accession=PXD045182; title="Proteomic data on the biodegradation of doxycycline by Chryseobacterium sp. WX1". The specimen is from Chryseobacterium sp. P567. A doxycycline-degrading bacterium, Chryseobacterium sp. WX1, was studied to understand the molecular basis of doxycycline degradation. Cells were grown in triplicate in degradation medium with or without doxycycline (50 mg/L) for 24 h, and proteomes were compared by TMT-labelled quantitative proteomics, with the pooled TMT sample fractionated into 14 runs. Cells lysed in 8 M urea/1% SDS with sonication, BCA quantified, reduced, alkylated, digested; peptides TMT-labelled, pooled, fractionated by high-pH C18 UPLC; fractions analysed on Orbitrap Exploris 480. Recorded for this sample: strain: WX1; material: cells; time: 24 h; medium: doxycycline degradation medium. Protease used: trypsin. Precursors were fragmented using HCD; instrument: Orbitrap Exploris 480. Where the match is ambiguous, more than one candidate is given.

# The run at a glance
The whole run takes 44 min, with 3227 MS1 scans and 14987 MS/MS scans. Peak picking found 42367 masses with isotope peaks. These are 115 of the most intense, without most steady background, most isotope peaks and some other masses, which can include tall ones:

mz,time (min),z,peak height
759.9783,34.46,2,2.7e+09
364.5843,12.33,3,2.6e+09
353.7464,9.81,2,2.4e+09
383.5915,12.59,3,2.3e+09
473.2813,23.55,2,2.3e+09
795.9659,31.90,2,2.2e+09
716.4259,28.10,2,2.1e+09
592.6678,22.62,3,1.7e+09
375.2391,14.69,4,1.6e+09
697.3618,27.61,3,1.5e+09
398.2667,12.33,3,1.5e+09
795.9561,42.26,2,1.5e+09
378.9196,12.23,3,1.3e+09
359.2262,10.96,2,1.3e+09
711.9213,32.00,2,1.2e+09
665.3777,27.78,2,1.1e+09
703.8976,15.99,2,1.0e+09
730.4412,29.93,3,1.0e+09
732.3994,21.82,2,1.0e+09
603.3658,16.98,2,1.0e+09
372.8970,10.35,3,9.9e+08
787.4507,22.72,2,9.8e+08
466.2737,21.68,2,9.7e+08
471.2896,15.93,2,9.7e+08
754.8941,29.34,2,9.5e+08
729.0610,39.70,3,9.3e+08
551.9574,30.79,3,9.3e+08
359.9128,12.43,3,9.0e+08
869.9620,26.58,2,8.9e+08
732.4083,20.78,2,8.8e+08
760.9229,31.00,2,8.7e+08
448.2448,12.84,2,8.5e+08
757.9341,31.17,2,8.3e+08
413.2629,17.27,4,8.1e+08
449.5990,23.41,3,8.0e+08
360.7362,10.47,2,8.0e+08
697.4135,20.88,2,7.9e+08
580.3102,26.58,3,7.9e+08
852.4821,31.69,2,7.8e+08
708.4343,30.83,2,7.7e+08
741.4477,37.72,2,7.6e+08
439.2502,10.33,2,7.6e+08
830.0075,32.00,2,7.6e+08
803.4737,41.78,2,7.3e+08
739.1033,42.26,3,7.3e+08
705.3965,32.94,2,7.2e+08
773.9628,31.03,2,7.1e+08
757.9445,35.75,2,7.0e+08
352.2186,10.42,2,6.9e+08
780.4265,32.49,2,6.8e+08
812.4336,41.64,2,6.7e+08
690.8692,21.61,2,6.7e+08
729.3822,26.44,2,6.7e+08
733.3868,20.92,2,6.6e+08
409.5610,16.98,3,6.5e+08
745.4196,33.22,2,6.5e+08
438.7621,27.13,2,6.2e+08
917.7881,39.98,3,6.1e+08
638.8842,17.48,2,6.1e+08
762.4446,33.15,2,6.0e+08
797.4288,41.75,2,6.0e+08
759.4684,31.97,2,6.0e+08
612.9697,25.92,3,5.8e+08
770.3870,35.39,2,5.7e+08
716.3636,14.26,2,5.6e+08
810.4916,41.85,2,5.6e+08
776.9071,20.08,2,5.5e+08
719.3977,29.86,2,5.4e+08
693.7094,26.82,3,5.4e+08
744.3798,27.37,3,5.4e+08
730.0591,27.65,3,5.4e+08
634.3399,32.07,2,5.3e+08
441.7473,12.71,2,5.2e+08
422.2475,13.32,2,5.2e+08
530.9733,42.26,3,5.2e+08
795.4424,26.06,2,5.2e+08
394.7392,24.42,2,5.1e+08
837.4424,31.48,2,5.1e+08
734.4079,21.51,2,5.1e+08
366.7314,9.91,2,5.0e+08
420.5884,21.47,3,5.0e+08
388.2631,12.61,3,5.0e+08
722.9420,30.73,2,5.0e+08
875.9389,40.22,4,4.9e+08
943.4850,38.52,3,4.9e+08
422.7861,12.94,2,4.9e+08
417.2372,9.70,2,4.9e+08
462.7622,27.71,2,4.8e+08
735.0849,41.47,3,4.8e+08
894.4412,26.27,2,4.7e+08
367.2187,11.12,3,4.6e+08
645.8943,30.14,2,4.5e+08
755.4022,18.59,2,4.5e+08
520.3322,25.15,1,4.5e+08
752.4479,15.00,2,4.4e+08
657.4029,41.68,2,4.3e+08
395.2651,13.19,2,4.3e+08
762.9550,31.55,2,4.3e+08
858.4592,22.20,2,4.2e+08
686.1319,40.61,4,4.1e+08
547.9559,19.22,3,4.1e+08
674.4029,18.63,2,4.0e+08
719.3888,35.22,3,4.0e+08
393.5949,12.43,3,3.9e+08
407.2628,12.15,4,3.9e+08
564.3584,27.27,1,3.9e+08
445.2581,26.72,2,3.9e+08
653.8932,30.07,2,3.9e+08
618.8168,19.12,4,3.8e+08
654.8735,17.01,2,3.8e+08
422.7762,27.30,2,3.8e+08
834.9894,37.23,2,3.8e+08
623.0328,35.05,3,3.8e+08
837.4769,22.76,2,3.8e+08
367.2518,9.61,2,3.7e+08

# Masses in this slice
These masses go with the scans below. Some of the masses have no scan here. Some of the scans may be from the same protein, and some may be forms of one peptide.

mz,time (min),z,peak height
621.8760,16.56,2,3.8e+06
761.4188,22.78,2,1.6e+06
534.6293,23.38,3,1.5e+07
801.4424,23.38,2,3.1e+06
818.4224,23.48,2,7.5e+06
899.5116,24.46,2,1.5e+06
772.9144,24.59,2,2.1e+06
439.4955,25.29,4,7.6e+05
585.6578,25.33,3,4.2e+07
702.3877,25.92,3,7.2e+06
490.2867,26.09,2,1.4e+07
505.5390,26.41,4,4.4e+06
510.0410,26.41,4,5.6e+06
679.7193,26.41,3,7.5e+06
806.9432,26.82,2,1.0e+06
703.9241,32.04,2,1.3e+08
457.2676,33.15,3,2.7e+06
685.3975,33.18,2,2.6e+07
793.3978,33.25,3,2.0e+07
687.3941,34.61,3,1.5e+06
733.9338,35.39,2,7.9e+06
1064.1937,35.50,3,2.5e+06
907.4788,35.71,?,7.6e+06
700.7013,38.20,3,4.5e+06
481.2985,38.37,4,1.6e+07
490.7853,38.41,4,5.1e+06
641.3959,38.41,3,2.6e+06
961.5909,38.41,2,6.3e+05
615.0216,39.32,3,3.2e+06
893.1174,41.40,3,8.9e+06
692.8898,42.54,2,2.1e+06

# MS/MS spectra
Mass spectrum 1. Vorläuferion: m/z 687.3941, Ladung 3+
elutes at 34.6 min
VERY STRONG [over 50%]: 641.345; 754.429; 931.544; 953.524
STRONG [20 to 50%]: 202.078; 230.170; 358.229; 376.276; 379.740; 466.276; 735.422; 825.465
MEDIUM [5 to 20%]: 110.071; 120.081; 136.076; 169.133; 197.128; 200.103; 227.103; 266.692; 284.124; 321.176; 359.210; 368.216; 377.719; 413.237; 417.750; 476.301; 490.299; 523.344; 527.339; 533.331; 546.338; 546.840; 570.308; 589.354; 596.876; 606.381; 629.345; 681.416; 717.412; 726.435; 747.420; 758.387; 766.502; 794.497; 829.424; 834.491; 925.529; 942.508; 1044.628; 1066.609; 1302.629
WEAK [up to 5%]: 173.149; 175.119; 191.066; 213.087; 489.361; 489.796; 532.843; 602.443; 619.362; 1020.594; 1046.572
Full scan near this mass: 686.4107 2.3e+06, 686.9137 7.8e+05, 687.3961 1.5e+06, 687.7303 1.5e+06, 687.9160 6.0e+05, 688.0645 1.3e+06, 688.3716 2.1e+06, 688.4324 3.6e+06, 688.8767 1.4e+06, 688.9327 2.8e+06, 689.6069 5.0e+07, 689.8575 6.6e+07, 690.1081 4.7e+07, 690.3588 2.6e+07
Peptide call: [TMT6plex]-QPDAIAQLPIEMFK[TMT6plex] as its M+1 isotope
Posterior probability: 99%
Explained peaks:
F immonium 120.081
cleaved tag 230.170
internal PDA 284.124
b1 358.229
y1 376.276
y2 523.344
b3 570.308
b4 641.345
a5 726.435
b5 754.429
b6 825.465
a7 925.529
b7 953.524
b8 1066.609

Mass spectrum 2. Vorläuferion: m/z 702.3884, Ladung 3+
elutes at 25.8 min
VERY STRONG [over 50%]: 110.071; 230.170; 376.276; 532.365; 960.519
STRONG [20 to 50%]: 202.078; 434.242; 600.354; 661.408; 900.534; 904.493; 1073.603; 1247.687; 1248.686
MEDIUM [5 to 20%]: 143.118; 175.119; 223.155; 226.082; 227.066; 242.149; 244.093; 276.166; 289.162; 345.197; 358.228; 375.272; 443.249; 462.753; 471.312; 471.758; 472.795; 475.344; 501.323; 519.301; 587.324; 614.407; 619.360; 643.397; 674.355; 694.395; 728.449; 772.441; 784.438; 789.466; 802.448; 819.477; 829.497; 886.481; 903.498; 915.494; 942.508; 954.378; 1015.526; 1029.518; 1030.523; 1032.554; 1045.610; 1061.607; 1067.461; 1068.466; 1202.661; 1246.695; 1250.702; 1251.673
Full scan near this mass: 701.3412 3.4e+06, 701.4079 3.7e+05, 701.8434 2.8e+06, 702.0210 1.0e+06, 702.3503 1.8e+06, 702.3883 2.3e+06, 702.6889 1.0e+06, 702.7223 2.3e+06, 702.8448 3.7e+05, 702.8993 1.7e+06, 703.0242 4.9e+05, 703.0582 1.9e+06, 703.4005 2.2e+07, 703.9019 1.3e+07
Peptide call: [TMT6plex]-QLETTTGLQN[Deamidated]QEGVK[TMT6plex]
Posterior probability: 98%
Explained peaks:
cleaved tag 230.170
internal LQ 242.149
internal QN[Deamidated] 244.093
b1 358.228
y1 376.276
b2 471.312
y2 475.344
y3 532.365
b3 600.354
y4-H2O 643.397
y4 661.408
y5-NH3 772.441
b5-H2O 784.438
y5 789.466
b5 802.448
b6 903.498
y6 904.493
b7-H2O 942.508
b7 960.519
y7-NH3 1015.526
y7 1032.554
a8 1045.610
b8 1073.603
y9 1202.661

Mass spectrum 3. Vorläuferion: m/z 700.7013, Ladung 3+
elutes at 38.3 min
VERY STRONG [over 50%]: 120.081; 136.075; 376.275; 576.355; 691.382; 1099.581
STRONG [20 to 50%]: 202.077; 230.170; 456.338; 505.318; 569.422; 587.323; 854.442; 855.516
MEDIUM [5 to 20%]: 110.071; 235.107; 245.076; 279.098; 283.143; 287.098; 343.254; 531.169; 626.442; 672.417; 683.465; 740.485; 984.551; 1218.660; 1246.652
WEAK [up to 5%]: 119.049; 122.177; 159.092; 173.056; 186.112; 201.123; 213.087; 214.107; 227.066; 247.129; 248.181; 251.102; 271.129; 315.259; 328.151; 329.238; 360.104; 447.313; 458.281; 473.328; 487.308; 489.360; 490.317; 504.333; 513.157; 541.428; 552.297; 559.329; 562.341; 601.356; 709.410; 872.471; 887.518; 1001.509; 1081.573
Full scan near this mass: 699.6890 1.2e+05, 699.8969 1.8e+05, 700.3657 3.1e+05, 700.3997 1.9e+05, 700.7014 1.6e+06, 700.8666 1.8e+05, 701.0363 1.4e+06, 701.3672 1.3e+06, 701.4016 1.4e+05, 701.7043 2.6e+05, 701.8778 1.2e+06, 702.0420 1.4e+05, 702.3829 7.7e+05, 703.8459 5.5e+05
Peptide call: [TMT6plex]-LLIGGGDEDFYDAEK[TMT6plex]
Posterior probability: 99%
Explained peaks:
F immonium 120.081
Y immonium 136.075
internal GD 173.056
internal DE-H2O 227.066
cleaved tag 230.170
internal DE 245.076
internal YD-CO 251.102
internal YD 279.098
internal GGGD 287.098
a1 315.259
b1 343.254
internal DED 360.104
y1 376.275
b2 456.338
y2-H2O 487.308
y2 505.318
a3 541.428
y3-NH3 559.329
b3 569.422
y3 576.355
b4 626.442
b5 683.465
y4 691.382
b6 740.485
y5 854.442
b7 855.516
b8 984.551
y6 1001.509
b9-H2O 1081.573
b9 1099.581
a10 1218.660
b10 1246.652

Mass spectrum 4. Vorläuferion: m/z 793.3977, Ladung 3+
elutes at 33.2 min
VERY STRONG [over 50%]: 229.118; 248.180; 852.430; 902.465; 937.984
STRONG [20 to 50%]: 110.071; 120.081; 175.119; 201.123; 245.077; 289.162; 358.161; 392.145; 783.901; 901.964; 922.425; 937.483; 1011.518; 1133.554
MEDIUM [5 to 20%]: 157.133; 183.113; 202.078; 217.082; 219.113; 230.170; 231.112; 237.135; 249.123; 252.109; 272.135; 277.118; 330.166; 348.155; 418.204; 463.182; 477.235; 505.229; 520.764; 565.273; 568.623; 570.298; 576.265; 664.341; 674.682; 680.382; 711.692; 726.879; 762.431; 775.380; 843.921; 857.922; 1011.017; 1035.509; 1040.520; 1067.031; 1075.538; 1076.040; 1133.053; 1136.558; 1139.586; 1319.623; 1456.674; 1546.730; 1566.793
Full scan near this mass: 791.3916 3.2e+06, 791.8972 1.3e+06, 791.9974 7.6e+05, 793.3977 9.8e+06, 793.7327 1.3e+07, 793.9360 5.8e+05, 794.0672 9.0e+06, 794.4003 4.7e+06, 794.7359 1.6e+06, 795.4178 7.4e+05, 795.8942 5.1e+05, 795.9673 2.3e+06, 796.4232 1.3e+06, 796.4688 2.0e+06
Peptide call: [TMT6plex]-LDEFAVHNSTLEEVFENR
Posterior probability: 90%
Explained peaks:
H immonium 110.071
F immonium 120.081
y1 175.119
cleaved tag 230.170
y2-NH3 272.135
y2 289.162
y3 418.204
y4 565.273
y5 664.341
y6-H2O 775.380
b13++ 857.922
y7 922.425
y8 1035.509
y9 1136.558
y11-H2O 1319.623
y12-H2O 1456.674

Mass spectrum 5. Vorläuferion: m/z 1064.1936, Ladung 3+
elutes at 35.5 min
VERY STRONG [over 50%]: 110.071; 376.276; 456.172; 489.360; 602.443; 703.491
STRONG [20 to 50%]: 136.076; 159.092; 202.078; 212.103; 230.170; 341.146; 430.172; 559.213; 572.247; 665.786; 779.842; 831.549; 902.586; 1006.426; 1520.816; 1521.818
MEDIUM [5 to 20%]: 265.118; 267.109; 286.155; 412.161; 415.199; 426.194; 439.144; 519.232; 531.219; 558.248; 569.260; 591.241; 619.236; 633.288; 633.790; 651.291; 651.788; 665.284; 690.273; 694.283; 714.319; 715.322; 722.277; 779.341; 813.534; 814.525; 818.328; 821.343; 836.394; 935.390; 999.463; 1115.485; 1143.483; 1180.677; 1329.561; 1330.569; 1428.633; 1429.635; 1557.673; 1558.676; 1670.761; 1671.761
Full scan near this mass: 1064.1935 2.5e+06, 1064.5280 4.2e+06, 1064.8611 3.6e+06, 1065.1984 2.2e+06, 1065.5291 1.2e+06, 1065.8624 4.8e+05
Peptide call: YEHEYVNAHWVELPNEDYAQTILK[TMT6plex]
Posterior probability: 99%
Explained peaks:
H immonium 110.071
Y immonium 136.076
W immonium 159.092
internal PN 212.103
cleaved tag 230.170
a2 265.118
internal EH 267.109
internal WV 286.155
internal PNE 341.146
y1 376.276
b3-H2O 412.161
internal WVE 415.199
b3 430.172
internal PNED 456.172
y2 489.360
a4 531.219
b4 559.213
b9++ 572.247
y3 602.443
internal PNEDY 619.236
b10++ 665.284
b10++ 13C 665.786
internal PNEDYA 690.273
a5 694.283
y4 703.491
b5 722.277
b12++ 779.341
b12++ 13C 779.842
y5-H2O 813.534
y5-NH3 814.525
b6 821.343
y5 831.549
y6 902.586
b7 935.390
b8 1006.426
a9 1115.485
b9 1143.483
y8 1180.677
b10 1329.561
b10 13C 1330.569
b11 1428.633
b11 13C 1429.635
y11 1520.816
y11 13C 1521.818
b12 1557.673
b12 13C 1558.676
b13 1670.761
b13 13C 1671.761

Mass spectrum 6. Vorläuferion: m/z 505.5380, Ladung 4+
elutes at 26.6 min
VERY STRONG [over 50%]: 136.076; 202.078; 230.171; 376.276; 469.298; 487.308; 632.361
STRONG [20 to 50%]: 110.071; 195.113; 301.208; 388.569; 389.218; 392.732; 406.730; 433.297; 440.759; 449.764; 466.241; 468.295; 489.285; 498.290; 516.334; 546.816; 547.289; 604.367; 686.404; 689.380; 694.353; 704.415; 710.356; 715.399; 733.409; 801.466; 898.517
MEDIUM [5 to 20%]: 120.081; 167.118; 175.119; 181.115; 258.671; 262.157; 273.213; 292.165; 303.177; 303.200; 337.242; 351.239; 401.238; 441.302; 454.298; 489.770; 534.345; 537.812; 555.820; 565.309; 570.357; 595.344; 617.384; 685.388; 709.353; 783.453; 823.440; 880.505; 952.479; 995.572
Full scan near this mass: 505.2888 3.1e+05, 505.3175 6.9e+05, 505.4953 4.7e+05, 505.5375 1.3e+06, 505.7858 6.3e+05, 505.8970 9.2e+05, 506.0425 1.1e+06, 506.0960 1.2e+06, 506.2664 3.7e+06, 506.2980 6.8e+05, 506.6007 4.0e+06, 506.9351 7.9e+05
Peptide call: not identified

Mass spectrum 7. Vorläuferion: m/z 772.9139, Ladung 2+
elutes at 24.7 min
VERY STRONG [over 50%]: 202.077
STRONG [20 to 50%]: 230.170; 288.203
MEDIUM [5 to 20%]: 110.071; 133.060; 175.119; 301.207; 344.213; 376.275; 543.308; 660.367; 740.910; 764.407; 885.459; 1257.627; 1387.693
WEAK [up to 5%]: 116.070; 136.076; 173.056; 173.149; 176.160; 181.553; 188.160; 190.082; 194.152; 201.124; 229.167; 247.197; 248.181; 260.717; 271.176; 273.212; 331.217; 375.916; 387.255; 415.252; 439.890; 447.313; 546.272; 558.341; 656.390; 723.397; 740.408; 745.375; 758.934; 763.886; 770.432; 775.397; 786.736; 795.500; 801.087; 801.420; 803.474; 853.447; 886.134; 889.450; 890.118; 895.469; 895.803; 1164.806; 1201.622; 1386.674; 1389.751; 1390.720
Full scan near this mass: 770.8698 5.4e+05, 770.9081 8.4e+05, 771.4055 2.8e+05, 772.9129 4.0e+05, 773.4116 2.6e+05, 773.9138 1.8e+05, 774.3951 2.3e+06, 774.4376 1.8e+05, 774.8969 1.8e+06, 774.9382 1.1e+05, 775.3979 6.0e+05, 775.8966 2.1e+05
Peptide call: [TMT6plex]-NAQINN[Deamidated]GISDLR
Posterior probability: 99%
Explained peaks:
y1 175.119
cleaved tag 230.170
y2-NH3 271.176
y2 288.203
b1 344.213
a2 387.255
b2 415.252
b3 543.308
b4 656.390
y6 660.367
precursor-NH3++ 764.407
b5 770.432
y7 775.397
b6 885.459
y8 889.450
y11 1201.622
b10 1257.627

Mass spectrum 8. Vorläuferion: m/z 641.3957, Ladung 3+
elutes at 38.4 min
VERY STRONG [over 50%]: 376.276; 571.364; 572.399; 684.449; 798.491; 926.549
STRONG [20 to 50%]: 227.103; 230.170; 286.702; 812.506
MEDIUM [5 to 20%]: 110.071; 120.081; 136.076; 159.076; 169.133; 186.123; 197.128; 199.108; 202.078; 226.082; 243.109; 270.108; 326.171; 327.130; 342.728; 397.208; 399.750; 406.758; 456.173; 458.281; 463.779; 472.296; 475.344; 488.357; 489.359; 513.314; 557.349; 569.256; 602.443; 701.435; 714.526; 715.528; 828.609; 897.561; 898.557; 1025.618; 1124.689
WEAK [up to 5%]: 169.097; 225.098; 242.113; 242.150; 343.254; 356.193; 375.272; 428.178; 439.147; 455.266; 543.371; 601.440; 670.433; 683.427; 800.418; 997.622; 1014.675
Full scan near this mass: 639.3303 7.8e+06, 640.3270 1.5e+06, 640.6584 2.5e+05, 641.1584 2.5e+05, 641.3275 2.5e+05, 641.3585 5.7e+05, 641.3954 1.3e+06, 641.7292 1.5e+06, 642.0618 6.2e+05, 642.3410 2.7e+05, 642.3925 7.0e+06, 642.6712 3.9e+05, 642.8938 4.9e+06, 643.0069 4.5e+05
Peptide call: [TMT6plex]-IEVIQNVVPEPVK[TMT6plex]
Posterior probability: 99%
Explained peaks:
internal VP-CO 169.133
internal VP 197.128
internal PE-CO 199.108
internal PE 227.103
cleaved tag 230.170
internal IQ 242.150
internal QN 243.109
y3++ 286.702
internal VPE 326.171
b1 343.254
internal IQN 356.193
y1 376.276
y5++ 399.750
b2 472.296
y2 475.344
a3 543.371
b3 571.364
y3 572.399
y4-H2O 683.427
b4 684.449
y4 701.435
y5 798.491
b5 812.506
y6 897.561
a6 898.557
b6 926.549
a7 997.622
b7 1025.618
b8 1124.689

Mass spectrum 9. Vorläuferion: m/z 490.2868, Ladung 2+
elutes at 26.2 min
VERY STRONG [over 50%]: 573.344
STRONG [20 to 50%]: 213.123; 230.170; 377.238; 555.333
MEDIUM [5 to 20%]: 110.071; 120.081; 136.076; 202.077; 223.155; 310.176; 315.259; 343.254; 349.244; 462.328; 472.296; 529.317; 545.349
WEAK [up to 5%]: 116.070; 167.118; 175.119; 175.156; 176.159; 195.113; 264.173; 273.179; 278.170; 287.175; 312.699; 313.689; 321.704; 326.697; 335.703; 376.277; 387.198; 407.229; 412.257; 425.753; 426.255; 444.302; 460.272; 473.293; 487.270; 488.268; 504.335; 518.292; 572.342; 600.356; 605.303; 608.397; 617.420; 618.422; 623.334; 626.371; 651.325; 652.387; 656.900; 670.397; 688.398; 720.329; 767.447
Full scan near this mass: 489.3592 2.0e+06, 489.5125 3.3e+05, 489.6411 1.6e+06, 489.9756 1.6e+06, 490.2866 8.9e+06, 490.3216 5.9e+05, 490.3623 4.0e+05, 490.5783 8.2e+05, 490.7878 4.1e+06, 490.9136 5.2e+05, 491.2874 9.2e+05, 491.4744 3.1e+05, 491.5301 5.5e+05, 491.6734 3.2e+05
Peptide call: [TMT6plex]-IETPPPP
Posterior probability: 99%
Explained peaks:
y1 116.070
y2-H2O 195.113
y2 213.123
cleaved tag 230.170
y3 310.176
a1 315.259
b1 343.254
y4 407.229
a2 444.302
b2 472.296
a3 545.349
b3-H2O 555.333
b3 573.344
b4-H2O 652.387
b4 670.397
b5 767.447

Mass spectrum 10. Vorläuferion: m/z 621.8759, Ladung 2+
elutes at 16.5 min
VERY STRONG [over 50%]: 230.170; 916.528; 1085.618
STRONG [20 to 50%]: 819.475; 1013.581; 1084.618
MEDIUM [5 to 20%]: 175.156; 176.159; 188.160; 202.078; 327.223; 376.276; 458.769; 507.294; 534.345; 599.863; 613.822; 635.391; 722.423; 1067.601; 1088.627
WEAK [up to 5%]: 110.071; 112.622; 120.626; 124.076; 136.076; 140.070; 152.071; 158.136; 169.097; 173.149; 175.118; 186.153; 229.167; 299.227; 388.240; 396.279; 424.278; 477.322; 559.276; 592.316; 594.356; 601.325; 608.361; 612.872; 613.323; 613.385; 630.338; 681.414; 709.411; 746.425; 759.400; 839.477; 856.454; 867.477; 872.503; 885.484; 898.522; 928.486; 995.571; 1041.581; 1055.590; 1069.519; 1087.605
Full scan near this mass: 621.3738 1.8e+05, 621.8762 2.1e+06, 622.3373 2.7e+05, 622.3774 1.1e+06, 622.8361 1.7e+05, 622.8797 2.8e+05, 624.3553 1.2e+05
Peptide call: [TMT6plex]-PPPSTGTK[TMT6plex]
Posterior probability: 99%
Explained peaks:
cleaved tag 230.170
a1 299.227
b1 327.223
y1 376.276
a2 396.279
b2 424.278
y7++ 458.769
y2 477.322
y3 534.345
b4 608.361
precursor-H2O++ 612.872
y4 635.391
a5 681.414
b5 709.411
y5 722.423
y6 819.475
a7 839.477
b7 867.477
y7-H2O 898.522
y7 916.528

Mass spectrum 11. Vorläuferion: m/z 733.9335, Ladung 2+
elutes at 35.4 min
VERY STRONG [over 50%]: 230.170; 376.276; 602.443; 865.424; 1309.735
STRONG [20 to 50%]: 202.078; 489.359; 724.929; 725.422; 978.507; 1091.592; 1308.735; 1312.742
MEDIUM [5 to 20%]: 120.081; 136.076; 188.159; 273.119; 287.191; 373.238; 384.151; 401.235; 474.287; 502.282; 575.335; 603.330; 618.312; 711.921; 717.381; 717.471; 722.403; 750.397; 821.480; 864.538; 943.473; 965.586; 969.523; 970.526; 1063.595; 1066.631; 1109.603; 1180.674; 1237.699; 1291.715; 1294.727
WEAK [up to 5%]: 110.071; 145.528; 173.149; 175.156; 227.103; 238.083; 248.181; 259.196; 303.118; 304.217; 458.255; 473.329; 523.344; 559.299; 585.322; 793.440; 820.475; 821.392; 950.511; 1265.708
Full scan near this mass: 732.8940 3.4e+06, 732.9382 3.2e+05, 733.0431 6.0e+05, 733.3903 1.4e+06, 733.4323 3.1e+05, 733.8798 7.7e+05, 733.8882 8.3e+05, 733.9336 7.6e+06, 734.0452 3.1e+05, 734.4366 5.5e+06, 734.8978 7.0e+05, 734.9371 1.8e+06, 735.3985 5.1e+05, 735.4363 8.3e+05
Peptide call: [TMT6plex]-GNTTFDLLK[TMT6plex]
Posterior probability: 50%
Competing matches: [TMT6plex]-GNTTFDILK[TMT6plex] (50%)
Explained peaks for the first candidate:
F immonium 120.081
cleaved tag 230.170
a1 259.196
b1 287.191
a2 373.238
y1 376.276
b2 401.235
a3 474.287
y2 489.359
b3 502.282
a4 575.335
b4-H2O 585.322
y3 602.443
b4 603.330
y4 717.471
a5 722.403
precursor-H2O++ 724.929
precursor-NH3++ 725.422
b5 750.397
y5 864.538
b6 865.424
a7 950.511
y6 965.586
b7 978.507
a8 1063.595
y7 1066.631
b8 1091.592
y8 1180.674

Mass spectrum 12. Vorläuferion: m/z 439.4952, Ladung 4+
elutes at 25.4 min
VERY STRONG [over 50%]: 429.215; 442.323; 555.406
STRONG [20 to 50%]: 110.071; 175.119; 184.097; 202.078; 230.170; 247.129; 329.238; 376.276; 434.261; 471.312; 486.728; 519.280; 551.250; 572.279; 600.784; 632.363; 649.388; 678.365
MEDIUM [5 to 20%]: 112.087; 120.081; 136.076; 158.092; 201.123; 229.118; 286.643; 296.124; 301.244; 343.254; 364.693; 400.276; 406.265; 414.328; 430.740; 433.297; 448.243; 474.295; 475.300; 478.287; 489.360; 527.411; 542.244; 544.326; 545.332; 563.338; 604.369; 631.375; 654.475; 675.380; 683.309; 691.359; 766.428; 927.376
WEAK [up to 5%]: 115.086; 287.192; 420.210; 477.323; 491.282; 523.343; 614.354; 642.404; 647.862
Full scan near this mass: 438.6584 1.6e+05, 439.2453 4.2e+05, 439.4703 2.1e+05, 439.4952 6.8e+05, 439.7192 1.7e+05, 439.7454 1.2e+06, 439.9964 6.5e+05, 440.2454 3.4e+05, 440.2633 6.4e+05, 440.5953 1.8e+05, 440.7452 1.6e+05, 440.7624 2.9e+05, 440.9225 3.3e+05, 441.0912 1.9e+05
Peptide call: [TMT6plex]-VLIVEDERPNADR
Posterior probability: 99%
Explained peaks:
R-NH3 immonium 112.087
y1-NH3 158.092
y1 175.119
internal VE-CO 201.123
internal VE 229.118
cleaved tag 230.170
y5++ 286.643
a1 301.244
b1 329.238
y6++ 364.693
a2 414.328
y7-H2O++ 420.210
y7++ 429.215
b2 442.323
y8++ 486.728
a3 527.411
y9-H2O++ 542.244
y9++ 551.250
b3 555.406
y5 572.279
y10++ 600.784
b9-NH3++ 632.363
b4 654.475

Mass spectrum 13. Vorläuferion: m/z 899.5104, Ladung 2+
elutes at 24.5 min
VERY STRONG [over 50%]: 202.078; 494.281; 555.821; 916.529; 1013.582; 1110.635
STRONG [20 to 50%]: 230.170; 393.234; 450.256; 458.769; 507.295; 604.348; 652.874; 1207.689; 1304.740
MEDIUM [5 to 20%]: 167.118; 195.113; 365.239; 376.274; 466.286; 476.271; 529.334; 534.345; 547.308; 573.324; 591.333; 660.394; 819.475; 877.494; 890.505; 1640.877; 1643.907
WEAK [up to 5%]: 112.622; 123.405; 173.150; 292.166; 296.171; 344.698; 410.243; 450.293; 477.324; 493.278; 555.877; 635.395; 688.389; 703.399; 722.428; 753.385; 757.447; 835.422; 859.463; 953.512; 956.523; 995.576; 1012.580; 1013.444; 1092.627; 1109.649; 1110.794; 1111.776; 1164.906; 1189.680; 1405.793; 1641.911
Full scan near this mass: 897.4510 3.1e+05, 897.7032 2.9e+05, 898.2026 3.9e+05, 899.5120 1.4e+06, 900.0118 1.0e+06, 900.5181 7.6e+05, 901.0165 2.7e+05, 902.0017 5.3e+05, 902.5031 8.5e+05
Relative to scan 10, the neutral mass is about 555.27 Da heavier. Recurring here: scan 10's y1, y2, y3, y4, y5, y6, y7 and y7++.
Peptide call: [TMT6plex]-YTPPPPPPSTGTK[TMT6plex]
Posterior probability: 99%
Explained peaks:
internal PP-CO 167.118
internal PP 195.113
cleaved tag 230.170
internal PPP 292.166
a1 365.239
y1 376.274
b1 393.234
y6++ 410.243
y7-NH3++ 450.256
y7++ 458.769
a2 466.286
b2-H2O 476.271
y2 477.324
b2 494.281
y8++ 507.295
y3 534.345
y9-NH3++ 547.308
y9++ 555.821
b3-H2O 573.324
b3 591.333
y10++ 604.348
y4 635.395
y11++ 652.874
a4 660.394
b4 688.389
y12++ 703.399
y5 722.428
y6 819.475
precursor-H2O++ 890.505
y7 916.529
y8-H2O 995.576
y8 1013.582
y9-H2O 1092.627
y9 1110.635
y10-H2O 1189.680
y10 1207.689
y11 1304.740
y12 1405.793

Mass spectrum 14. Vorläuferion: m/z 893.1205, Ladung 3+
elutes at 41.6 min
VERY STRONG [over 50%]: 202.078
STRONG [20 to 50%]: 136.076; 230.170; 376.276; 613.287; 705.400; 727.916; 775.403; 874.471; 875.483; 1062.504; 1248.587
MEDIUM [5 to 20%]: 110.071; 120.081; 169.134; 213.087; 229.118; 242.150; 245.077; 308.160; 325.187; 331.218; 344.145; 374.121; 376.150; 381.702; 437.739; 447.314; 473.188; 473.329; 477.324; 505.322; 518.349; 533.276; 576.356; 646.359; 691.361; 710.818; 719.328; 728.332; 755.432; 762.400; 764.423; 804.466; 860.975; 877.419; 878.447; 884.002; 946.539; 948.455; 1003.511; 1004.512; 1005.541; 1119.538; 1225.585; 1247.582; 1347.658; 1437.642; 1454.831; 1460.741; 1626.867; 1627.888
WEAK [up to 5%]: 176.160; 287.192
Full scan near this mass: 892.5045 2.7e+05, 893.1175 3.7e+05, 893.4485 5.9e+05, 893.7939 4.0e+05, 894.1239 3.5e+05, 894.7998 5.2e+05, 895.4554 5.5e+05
Peptide call: [TMT6plex]-AQFDADANYETYLAAVEAEK[TMT6plex]
Posterior probability: 99%
Explained peaks:
F immonium 120.081
Y immonium 136.076
cleaved tag 230.170
internal AAV 242.150
y1 376.276
y2 505.322
y3 576.356
b4 691.361
y4 705.400
b5 762.400
y5 804.466
b6 877.419
y7 946.539
b7 948.455
b8 1062.504
b11-H2O 1437.642

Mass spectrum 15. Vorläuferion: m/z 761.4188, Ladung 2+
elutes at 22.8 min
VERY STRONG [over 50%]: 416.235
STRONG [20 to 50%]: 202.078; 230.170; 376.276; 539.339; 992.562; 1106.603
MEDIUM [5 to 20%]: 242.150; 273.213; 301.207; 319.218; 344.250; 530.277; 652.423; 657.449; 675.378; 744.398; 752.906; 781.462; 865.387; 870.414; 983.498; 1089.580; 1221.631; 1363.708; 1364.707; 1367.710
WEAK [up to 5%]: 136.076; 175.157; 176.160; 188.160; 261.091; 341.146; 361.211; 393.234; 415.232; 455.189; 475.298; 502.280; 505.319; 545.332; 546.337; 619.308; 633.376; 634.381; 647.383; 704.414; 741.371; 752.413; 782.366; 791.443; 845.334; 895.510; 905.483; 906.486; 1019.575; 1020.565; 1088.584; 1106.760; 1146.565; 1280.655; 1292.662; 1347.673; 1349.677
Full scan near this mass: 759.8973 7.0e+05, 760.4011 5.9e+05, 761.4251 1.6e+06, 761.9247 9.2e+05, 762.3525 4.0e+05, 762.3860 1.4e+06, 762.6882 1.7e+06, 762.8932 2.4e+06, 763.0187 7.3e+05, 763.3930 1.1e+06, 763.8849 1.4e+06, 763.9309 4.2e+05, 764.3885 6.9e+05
Peptide call: [TMT6plex]-AN[Deamidated]NPNEIYK[TMT6plex]
Posterior probability: 99%
Explained peaks:
Y immonium 136.076
cleaved tag 230.170
a1 273.213
b1 301.207
internal PNE 341.146
y1 376.276
b2 416.235
internal NPNE 455.189
a3 502.280
b3 530.277
y2 539.339
y3 652.423
b5 741.371
precursor-H2O++ 752.413
precursor-NH3++ 752.906
y4 781.462
b6 870.414
y5 895.510
b7 983.498
y6 992.562
y7-NH3 1089.580
y7 1106.603
b8 1146.565
y8 1221.631

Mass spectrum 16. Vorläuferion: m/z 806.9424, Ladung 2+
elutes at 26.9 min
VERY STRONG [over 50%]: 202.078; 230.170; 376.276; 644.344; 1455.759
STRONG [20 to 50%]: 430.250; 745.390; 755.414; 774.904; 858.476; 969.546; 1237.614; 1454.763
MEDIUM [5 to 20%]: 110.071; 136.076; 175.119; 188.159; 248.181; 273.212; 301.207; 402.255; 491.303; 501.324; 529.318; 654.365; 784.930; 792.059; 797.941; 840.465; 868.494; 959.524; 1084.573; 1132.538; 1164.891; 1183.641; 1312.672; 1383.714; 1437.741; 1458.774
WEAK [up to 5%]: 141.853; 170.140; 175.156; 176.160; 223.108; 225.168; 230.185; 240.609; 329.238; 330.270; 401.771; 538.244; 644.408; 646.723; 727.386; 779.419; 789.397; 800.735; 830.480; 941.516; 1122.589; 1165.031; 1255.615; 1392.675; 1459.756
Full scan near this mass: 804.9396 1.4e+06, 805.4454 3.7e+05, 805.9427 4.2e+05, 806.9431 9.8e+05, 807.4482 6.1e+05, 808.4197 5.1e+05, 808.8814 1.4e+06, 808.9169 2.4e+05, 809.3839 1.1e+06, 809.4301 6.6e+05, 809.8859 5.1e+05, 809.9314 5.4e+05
Peptide call: [TMT6plex]-AEVN[Deamidated]TITYDK[TMT6plex]
Posterior probability: 99%
Explained peaks:
Y immonium 136.076
cleaved tag 230.170
a1 273.212
b1 301.207
y1 376.276
a2 402.255
b2 430.250
y2 491.303
a3 501.324
b3 529.318
b4 644.344
y3 654.365
b5-H2O 727.386
b5 745.390
y4 755.414
precursor-H2O++ 797.941
a6 830.480
b6-H2O 840.465
b6 858.476
y5 868.494
b7-H2O 941.516
b7 959.524
y6 969.546
y7 1084.573
b8 1122.589
y8 1183.641
b9 1237.614
y9 1312.672

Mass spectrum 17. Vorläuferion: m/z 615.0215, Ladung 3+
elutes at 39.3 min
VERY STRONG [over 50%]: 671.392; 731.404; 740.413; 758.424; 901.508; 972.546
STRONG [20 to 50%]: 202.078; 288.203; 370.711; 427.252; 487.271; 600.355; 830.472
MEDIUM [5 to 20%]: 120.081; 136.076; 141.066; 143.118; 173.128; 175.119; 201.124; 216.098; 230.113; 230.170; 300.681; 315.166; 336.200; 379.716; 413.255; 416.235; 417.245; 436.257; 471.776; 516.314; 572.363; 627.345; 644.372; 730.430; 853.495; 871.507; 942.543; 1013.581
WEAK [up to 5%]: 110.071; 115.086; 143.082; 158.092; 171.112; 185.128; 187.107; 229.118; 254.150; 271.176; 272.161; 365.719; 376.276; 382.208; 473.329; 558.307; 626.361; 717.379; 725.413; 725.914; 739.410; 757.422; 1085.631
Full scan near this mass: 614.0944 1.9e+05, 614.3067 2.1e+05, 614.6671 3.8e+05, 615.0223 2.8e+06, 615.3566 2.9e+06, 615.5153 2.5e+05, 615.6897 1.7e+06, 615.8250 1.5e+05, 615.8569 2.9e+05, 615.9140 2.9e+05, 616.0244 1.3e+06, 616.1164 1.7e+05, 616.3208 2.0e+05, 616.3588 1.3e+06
Peptide call: [TMT6plex]-GEALASIAAVSQVELR
Posterior probability: 99%
Explained peaks:
internal AA-CO 115.086
internal AA 143.082
internal AV-CO 143.118
y1-NH3 158.092
internal AV 171.112
internal SI-CO 173.128
y1 175.119
internal AL 185.128
internal VS 187.107
internal SI 201.124
internal SQ 216.098
internal VE 229.118
cleaved tag 230.170
internal LAS-H2O 254.150
y2-NH3 271.176
internal LAS 272.161
y2 288.203
internal VSQ 315.166
b2 416.235
y3 417.245
b3 487.271
y4 516.314
a4 572.363
b4 600.355
y5-H2O 626.361
y5-NH3 627.345
y5 644.372
b5 671.392
a6 730.430
y6 731.404
b6-H2O 740.413
b6 758.424
y7 830.472
b7-H2O 853.495
b7 871.507
y8 901.508
b8 942.543
y9 972.546
b9 1013.581
y10 1085.631

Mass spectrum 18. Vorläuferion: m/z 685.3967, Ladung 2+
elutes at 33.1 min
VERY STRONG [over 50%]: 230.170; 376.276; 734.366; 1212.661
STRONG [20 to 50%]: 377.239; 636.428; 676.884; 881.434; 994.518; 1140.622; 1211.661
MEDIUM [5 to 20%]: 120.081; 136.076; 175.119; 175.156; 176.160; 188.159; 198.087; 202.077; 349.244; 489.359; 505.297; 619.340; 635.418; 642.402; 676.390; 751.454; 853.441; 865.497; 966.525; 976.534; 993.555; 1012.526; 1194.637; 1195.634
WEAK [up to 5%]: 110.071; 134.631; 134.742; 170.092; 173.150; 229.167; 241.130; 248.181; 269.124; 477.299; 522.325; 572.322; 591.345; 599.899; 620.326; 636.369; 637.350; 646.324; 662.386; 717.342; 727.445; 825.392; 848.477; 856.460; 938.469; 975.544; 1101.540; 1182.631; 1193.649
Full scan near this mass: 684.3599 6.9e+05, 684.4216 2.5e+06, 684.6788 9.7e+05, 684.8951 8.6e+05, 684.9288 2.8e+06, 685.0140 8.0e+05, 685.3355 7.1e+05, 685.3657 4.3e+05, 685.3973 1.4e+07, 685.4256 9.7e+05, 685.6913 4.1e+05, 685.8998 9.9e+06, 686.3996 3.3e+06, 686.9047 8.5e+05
Peptide call: [TMT6plex]-FQNDFIK[TMT6plex]
Posterior probability: 98%
Explained peaks:
F immonium 120.081
cleaved tag 230.170
a1 349.244
y1 376.276
b1 377.239
a2 477.299
y2 489.359
b2 505.297
a3 591.345
b3 619.340
y3 636.428
precursor-H2O++ 676.390
precursor-NH3++ 676.884
b4-NH3 717.342
b4 734.366
y4 751.454
y5-NH3 848.477
a5 853.441
y5 865.497
b5 881.434
a6 966.525
y6-H2O 975.544
y6-NH3 976.534
y6 993.555
b6 994.518

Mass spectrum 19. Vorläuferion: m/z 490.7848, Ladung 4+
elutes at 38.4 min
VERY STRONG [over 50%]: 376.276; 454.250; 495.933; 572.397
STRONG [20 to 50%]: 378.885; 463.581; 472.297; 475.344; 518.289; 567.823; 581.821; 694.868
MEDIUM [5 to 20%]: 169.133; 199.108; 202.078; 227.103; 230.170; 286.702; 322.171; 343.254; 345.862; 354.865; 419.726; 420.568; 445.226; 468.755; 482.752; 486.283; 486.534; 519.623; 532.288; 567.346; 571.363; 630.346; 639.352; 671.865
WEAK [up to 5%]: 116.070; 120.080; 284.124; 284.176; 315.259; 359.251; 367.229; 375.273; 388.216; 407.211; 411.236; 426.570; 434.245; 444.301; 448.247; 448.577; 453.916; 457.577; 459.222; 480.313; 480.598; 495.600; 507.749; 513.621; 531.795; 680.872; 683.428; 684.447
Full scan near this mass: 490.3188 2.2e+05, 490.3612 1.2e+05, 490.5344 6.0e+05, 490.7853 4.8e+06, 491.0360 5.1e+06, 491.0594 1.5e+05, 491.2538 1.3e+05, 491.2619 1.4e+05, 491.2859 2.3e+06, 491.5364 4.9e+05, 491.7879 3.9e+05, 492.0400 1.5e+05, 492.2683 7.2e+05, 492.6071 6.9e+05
Compared with scan 8, the neutral mass is about 37.94 Da heavier. The peaks in common include that scan's b1, b2, b3, b4, y1, y2, y3 and y3++.
Peptide call: [TMT6plex]-IEVIQNVVPEPVK[TMT6plex] with a calcium ion in place of two protons (+37.947 Da) (unlocalised)
Posterior probability: 90%
Explained peaks:
cleaved tag 230.170
y3++ 286.702
a1 315.259
b1 343.254
y1-NH3 359.251
y1 376.276
a2 444.301
b2 472.297
y2 475.344
precursor-H2O++++ 486.283
precursor-H2O++++ 13C 486.534
b3 571.363
y3 572.397
b4 684.447

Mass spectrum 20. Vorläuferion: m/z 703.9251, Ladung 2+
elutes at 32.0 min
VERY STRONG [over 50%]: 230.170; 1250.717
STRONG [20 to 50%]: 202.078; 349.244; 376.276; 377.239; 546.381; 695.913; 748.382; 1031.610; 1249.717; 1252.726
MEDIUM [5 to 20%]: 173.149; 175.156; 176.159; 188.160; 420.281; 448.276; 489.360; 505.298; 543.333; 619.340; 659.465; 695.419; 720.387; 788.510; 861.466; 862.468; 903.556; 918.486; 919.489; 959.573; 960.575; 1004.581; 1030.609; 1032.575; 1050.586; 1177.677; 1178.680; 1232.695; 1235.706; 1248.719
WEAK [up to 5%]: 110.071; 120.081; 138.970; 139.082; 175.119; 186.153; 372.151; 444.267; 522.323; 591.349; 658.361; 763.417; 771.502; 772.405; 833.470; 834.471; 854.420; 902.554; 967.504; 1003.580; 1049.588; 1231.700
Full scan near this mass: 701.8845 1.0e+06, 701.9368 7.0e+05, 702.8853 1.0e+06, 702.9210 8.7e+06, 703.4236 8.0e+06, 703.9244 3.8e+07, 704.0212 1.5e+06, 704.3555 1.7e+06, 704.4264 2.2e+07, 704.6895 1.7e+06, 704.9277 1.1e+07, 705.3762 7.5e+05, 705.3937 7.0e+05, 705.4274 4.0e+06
Peptide call: [TMT6plex]-FAGNEIGLK[TMT6plex]
Posterior probability: 99%
Explained peaks:
F immonium 120.081
cleaved tag 230.170
a1 349.244
internal AGNE 372.151
y1 376.276
b1 377.239
a2 420.281
b2 448.276
y2 489.360
b3 505.298
y3 546.381
a4 591.349
b4 619.340
y4 659.465
a5 720.387
b5 748.382
y5 788.510
a6 833.470
b6 861.466
y6 902.554
b7 918.486
y7 959.573
y8 1030.609
Probable second peptide in the scan: [TMT6plex]-VDVDNNQEISMQYGIR/3 at m/z 704.02, with y1 175.119, b2 444.267, b3 543.333, b4 658.361, b5 772.405, y7 854.420, y8 967.504

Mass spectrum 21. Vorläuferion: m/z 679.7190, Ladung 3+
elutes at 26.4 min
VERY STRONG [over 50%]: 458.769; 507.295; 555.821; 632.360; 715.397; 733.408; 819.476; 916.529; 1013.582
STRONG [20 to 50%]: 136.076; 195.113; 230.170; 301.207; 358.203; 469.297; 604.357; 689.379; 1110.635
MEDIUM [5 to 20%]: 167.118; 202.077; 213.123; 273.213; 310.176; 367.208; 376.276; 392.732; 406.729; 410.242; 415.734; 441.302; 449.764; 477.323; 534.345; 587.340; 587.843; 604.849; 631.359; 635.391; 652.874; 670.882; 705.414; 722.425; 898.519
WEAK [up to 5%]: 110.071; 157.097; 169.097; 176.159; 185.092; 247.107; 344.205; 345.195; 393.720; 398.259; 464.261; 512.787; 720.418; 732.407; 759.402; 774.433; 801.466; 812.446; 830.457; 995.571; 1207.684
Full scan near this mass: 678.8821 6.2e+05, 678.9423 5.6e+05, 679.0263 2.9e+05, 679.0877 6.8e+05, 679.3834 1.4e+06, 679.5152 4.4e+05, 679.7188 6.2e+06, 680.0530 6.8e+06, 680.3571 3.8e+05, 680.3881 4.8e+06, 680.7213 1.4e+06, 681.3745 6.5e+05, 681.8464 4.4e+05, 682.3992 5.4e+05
Against scan 13, the neutral mass is about 239.13 Da heavier. Shared peaks include that scan's y7, y7++, y8, y8++, y9, y9++, y10 and y11++. Moved by the same mass: that scan's b1 to 632.360 (b4 here), b2 to 733.408 (b5 here), b3 to 830.457 (b6 here).
Peptide call: [TMT6plex]-APAYTPPPPPPSTGTK[TMT6plex]
Posterior probability: 99%
Explained peaks:
Y immonium 136.076
internal PS-CO 157.097
internal PP-CO 167.118
internal PA 169.097
internal PS 185.092
internal PP 195.113
cleaved tag 230.170
a1 273.213
b1 301.207
y1 376.276
b2 398.259
y6++ 410.242
a3 441.302
y7-H2O++ 449.764
y7++ 458.769
b3 469.297
y2 477.323
y8++ 507.295
y3 534.345
y9++ 555.821
b4 632.360
y4 635.391
y11++ 652.874
a5 705.414
b5-H2O 715.397
y5 722.425
b5 733.408
y6-H2O 801.466
b6-H2O 812.446
y6 819.476
b6 830.457
y7-H2O 898.519
y7 916.529
y8-H2O 995.571
y8 1013.582
y9 1110.635
y10 1207.684

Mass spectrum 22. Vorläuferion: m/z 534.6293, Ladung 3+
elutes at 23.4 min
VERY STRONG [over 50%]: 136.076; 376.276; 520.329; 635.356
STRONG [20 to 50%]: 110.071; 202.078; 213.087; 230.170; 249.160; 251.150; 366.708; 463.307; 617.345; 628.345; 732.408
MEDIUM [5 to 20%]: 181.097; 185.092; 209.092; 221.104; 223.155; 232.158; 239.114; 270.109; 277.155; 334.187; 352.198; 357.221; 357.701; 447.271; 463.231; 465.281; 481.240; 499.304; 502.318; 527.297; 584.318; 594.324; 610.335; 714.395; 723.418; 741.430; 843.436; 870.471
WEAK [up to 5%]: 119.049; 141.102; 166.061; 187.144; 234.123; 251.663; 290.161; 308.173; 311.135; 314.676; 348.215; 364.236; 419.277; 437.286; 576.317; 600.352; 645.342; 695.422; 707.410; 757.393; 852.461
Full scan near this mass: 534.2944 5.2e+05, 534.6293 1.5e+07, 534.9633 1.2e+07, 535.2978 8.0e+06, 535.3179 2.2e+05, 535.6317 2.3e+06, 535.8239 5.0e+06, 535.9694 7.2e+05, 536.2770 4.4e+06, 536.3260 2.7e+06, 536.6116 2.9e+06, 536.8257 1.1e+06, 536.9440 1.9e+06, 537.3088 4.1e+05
Peptide call: YILHTIEPDGSK[TMT6plex]
Posterior probability: 99%
Explained peaks:
H immonium 110.071
Y immonium 136.076
internal PD-CO 185.092
internal PD 213.087
internal HT-H2O 221.104
y2-H2O++ 223.155
cleaved tag 230.170
y2++ 232.158
internal HT 239.114
a2 249.160
internal LH 251.150
y3-H2O++ 251.663
internal PDG 270.109
b2 277.155
b5++ 314.676
internal LHT-H2O 334.187
internal LHT 352.198
y5-H2O++ 357.701
internal ILH 364.236
y5++ 366.708
y1 376.276
y2 463.307
internal ILHT 465.281
internal HTIE 481.240
a4 499.304
y3-H2O 502.318
y3 520.329
b4 527.297
a5 600.352
b5-H2O 610.335
y4-H2O 617.345
b5 628.345
y4 635.356
y5-H2O 714.395
b6-H2O 723.418
y5 732.408
b6 741.430
y6-H2O 843.436
b7-H2O 852.461
b7 870.471

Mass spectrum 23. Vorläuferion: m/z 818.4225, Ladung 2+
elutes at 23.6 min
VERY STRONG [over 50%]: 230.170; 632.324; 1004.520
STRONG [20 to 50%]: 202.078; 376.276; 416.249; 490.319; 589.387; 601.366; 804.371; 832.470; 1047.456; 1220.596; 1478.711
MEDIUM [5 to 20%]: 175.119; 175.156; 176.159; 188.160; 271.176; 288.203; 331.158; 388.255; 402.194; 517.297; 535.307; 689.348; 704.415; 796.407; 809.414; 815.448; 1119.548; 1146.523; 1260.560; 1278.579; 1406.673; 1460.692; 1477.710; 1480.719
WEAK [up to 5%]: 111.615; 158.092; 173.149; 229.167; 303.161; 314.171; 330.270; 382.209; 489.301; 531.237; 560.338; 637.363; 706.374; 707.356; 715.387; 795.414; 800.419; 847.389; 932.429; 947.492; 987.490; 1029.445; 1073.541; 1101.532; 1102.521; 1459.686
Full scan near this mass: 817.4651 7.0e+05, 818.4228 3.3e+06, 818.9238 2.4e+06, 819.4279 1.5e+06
Peptide call: [TMT6plex]-WTN[Deamidated]GDQDVNK[TMT6plex]
Posterior probability: 99%
Explained peaks:
cleaved tag 230.170
y1 376.276
a1 388.255
b1 416.249
a2 489.301
y2 490.319
b2 517.297
y3 589.387
b3 632.324
b4 689.348
y4 704.415
b5 804.371
precursor-H2O++ 809.414
y5-NH3 815.448
y5 832.470
b6 932.429
y6 947.492
y7-NH3 987.490
y7 1004.520
b7-H2O 1029.445
b7 1047.456
y8-H2O 1101.532
y8-NH3 1102.521
y8 1119.548
b8 1146.523
y9 1220.596
b9 1260.560

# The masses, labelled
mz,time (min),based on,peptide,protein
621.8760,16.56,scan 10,[TMT6plex]-PPPSTGTK[TMT6plex],TonB family protein (A0A411DI79)
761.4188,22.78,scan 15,[TMT6plex]-AN[Deamidated]NPNEIYK[TMT6plex],TonB family protein (A0A411DI79)
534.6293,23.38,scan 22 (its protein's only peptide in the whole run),YILHTIEPDGSK[TMT6plex],Peptidyl-prolyl cis-trans isomerase (A0A411DPC2) (rests on one peptide)
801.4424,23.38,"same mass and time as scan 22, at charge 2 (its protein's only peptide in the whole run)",YILHTIEPDGSK[TMT6plex],Peptidyl-prolyl cis-trans isomerase (A0A411DPC2) (rests on one peptide)
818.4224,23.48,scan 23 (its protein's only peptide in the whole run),[TMT6plex]-WTN[Deamidated]GDQDVNK[TMT6plex],Uncharacterized protein (A0A1N7QJ54) (rests on one peptide)
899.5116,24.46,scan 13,[TMT6plex]-YTPPPPPPSTGTK[TMT6plex],TonB family protein (A0A411DI79)
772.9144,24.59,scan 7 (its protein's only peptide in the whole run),[TMT6plex]-NAQINN[Deamidated]GISDLR,VWFA domain-containing protein (A0A411DKX5) (rests on one peptide)
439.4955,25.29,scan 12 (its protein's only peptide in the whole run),[TMT6plex]-VLIVEDERPNADR,Response regulator transcription factor (A0A411DRS7) (rests on one peptide)
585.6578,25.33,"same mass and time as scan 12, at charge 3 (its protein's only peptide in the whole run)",[TMT6plex]-VLIVEDERPNADR,Response regulator transcription factor (A0A411DRS7) (rests on one peptide)
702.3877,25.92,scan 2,[TMT6plex]-QLETTTGLQN[Deamidated]QEGVK[TMT6plex],TonB family protein (A0A411DI79)
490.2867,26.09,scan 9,[TMT6plex]-IETPPPP,TonB family protein (A0A411DI79)
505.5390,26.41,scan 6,no label,-
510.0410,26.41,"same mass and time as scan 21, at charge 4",[TMT6plex]-APAYTPPPPPPSTGTK[TMT6plex],TonB family protein (A0A411DI79)
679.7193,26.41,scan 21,[TMT6plex]-APAYTPPPPPPSTGTK[TMT6plex],TonB family protein (A0A411DI79)
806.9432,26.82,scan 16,[TMT6plex]-AEVN[Deamidated]TITYDK[TMT6plex],DNA-directed RNA polymerase subunit omega (A0A1Z3W5T2)
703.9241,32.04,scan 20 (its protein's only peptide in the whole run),[TMT6plex]-FAGNEIGLK[TMT6plex],Histidine--tRNA ligase (A0A411DQF3) (rests on one peptide)
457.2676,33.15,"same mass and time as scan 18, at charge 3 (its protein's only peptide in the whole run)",[TMT6plex]-FQNDFIK[TMT6plex],DUF4350 domain-containing protein (A0A411DNI7) (rests on one peptide)
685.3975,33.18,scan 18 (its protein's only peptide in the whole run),[TMT6plex]-FQNDFIK[TMT6plex],DUF4350 domain-containing protein (A0A411DNI7) (rests on one peptide)
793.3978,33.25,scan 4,[TMT6plex]-LDEFAVHNSTLEEVFENR,DNA-directed RNA polymerase subunit omega (A0A1Z3W5T2)
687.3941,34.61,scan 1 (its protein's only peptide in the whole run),[TMT6plex]-QPDAIAQLPIEMFK[TMT6plex] as its M+1 isotope,a variant or close relative of Peptidyl-prolyl cis-trans isomerase (A0A411DPC2) (rests on one peptide)
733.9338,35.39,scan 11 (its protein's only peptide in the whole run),[TMT6plex]-GNTTFDLLK[TMT6plex] (I or L uncertain),TonB-dependent receptor (A0A411DNK5) (rests on one peptide)
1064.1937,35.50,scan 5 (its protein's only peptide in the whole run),YEHEYVNAHWVELPNEDYAQTILK[TMT6plex],paaI (rests on one peptide)
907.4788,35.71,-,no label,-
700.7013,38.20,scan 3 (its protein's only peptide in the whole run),[TMT6plex]-LLIGGGDEDFYDAEK[TMT6plex],FAD-binding oxidoreductase (A0AAD1DXK2) (rests on one peptide)
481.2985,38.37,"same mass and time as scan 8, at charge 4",[TMT6plex]-IEVIQNVVPEPVK[TMT6plex],TonB family protein (A0A411DI79)
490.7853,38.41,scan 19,[TMT6plex]-IEVIQNVVPEPVK[TMT6plex] with a calcium ion in place of two protons (+37.947 Da); the site is not settled,TonB family protein (A0A411DI79)
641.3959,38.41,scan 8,[TMT6plex]-IEVIQNVVPEPVK[TMT6plex],TonB family protein (A0A411DI79)
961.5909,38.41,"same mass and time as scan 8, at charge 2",[TMT6plex]-IEVIQNVVPEPVK[TMT6plex],TonB family protein (A0A411DI79)
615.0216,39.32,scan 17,[TMT6plex]-GEALASIAAVSQVELR,mutL
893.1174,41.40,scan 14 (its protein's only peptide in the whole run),[TMT6plex]-AQFDADANYETYLAAVEAEK[TMT6plex],TolC family protein (A0A411DS24) (rests on one peptide)
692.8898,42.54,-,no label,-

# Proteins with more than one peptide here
- Scans 1 and 22: 2 peptides of Peptidyl-prolyl cis-trans isomerase (EU348_13940, A0A411DPC2, Chryseobacterium indologenes) or of its close relatives.
- Scans 2, 8, 9, 10, 13, 15, 19 and 21: 7 peptides of TonB family protein (EU348_01930, A0A411DI79, Chryseobacterium indologenes). These scans cover residues 108-120, 124-130, 134-164 and 172-180 of its 280 residues.
- Scans 4 and 16: 2 peptides of DNA-directed RNA polymerase subunit omega (EG352_14050, A0A1Z3W5T2, Chryseobacterium indologenes). These scans cover residues 8-17 and 53-70 of its 107 residues.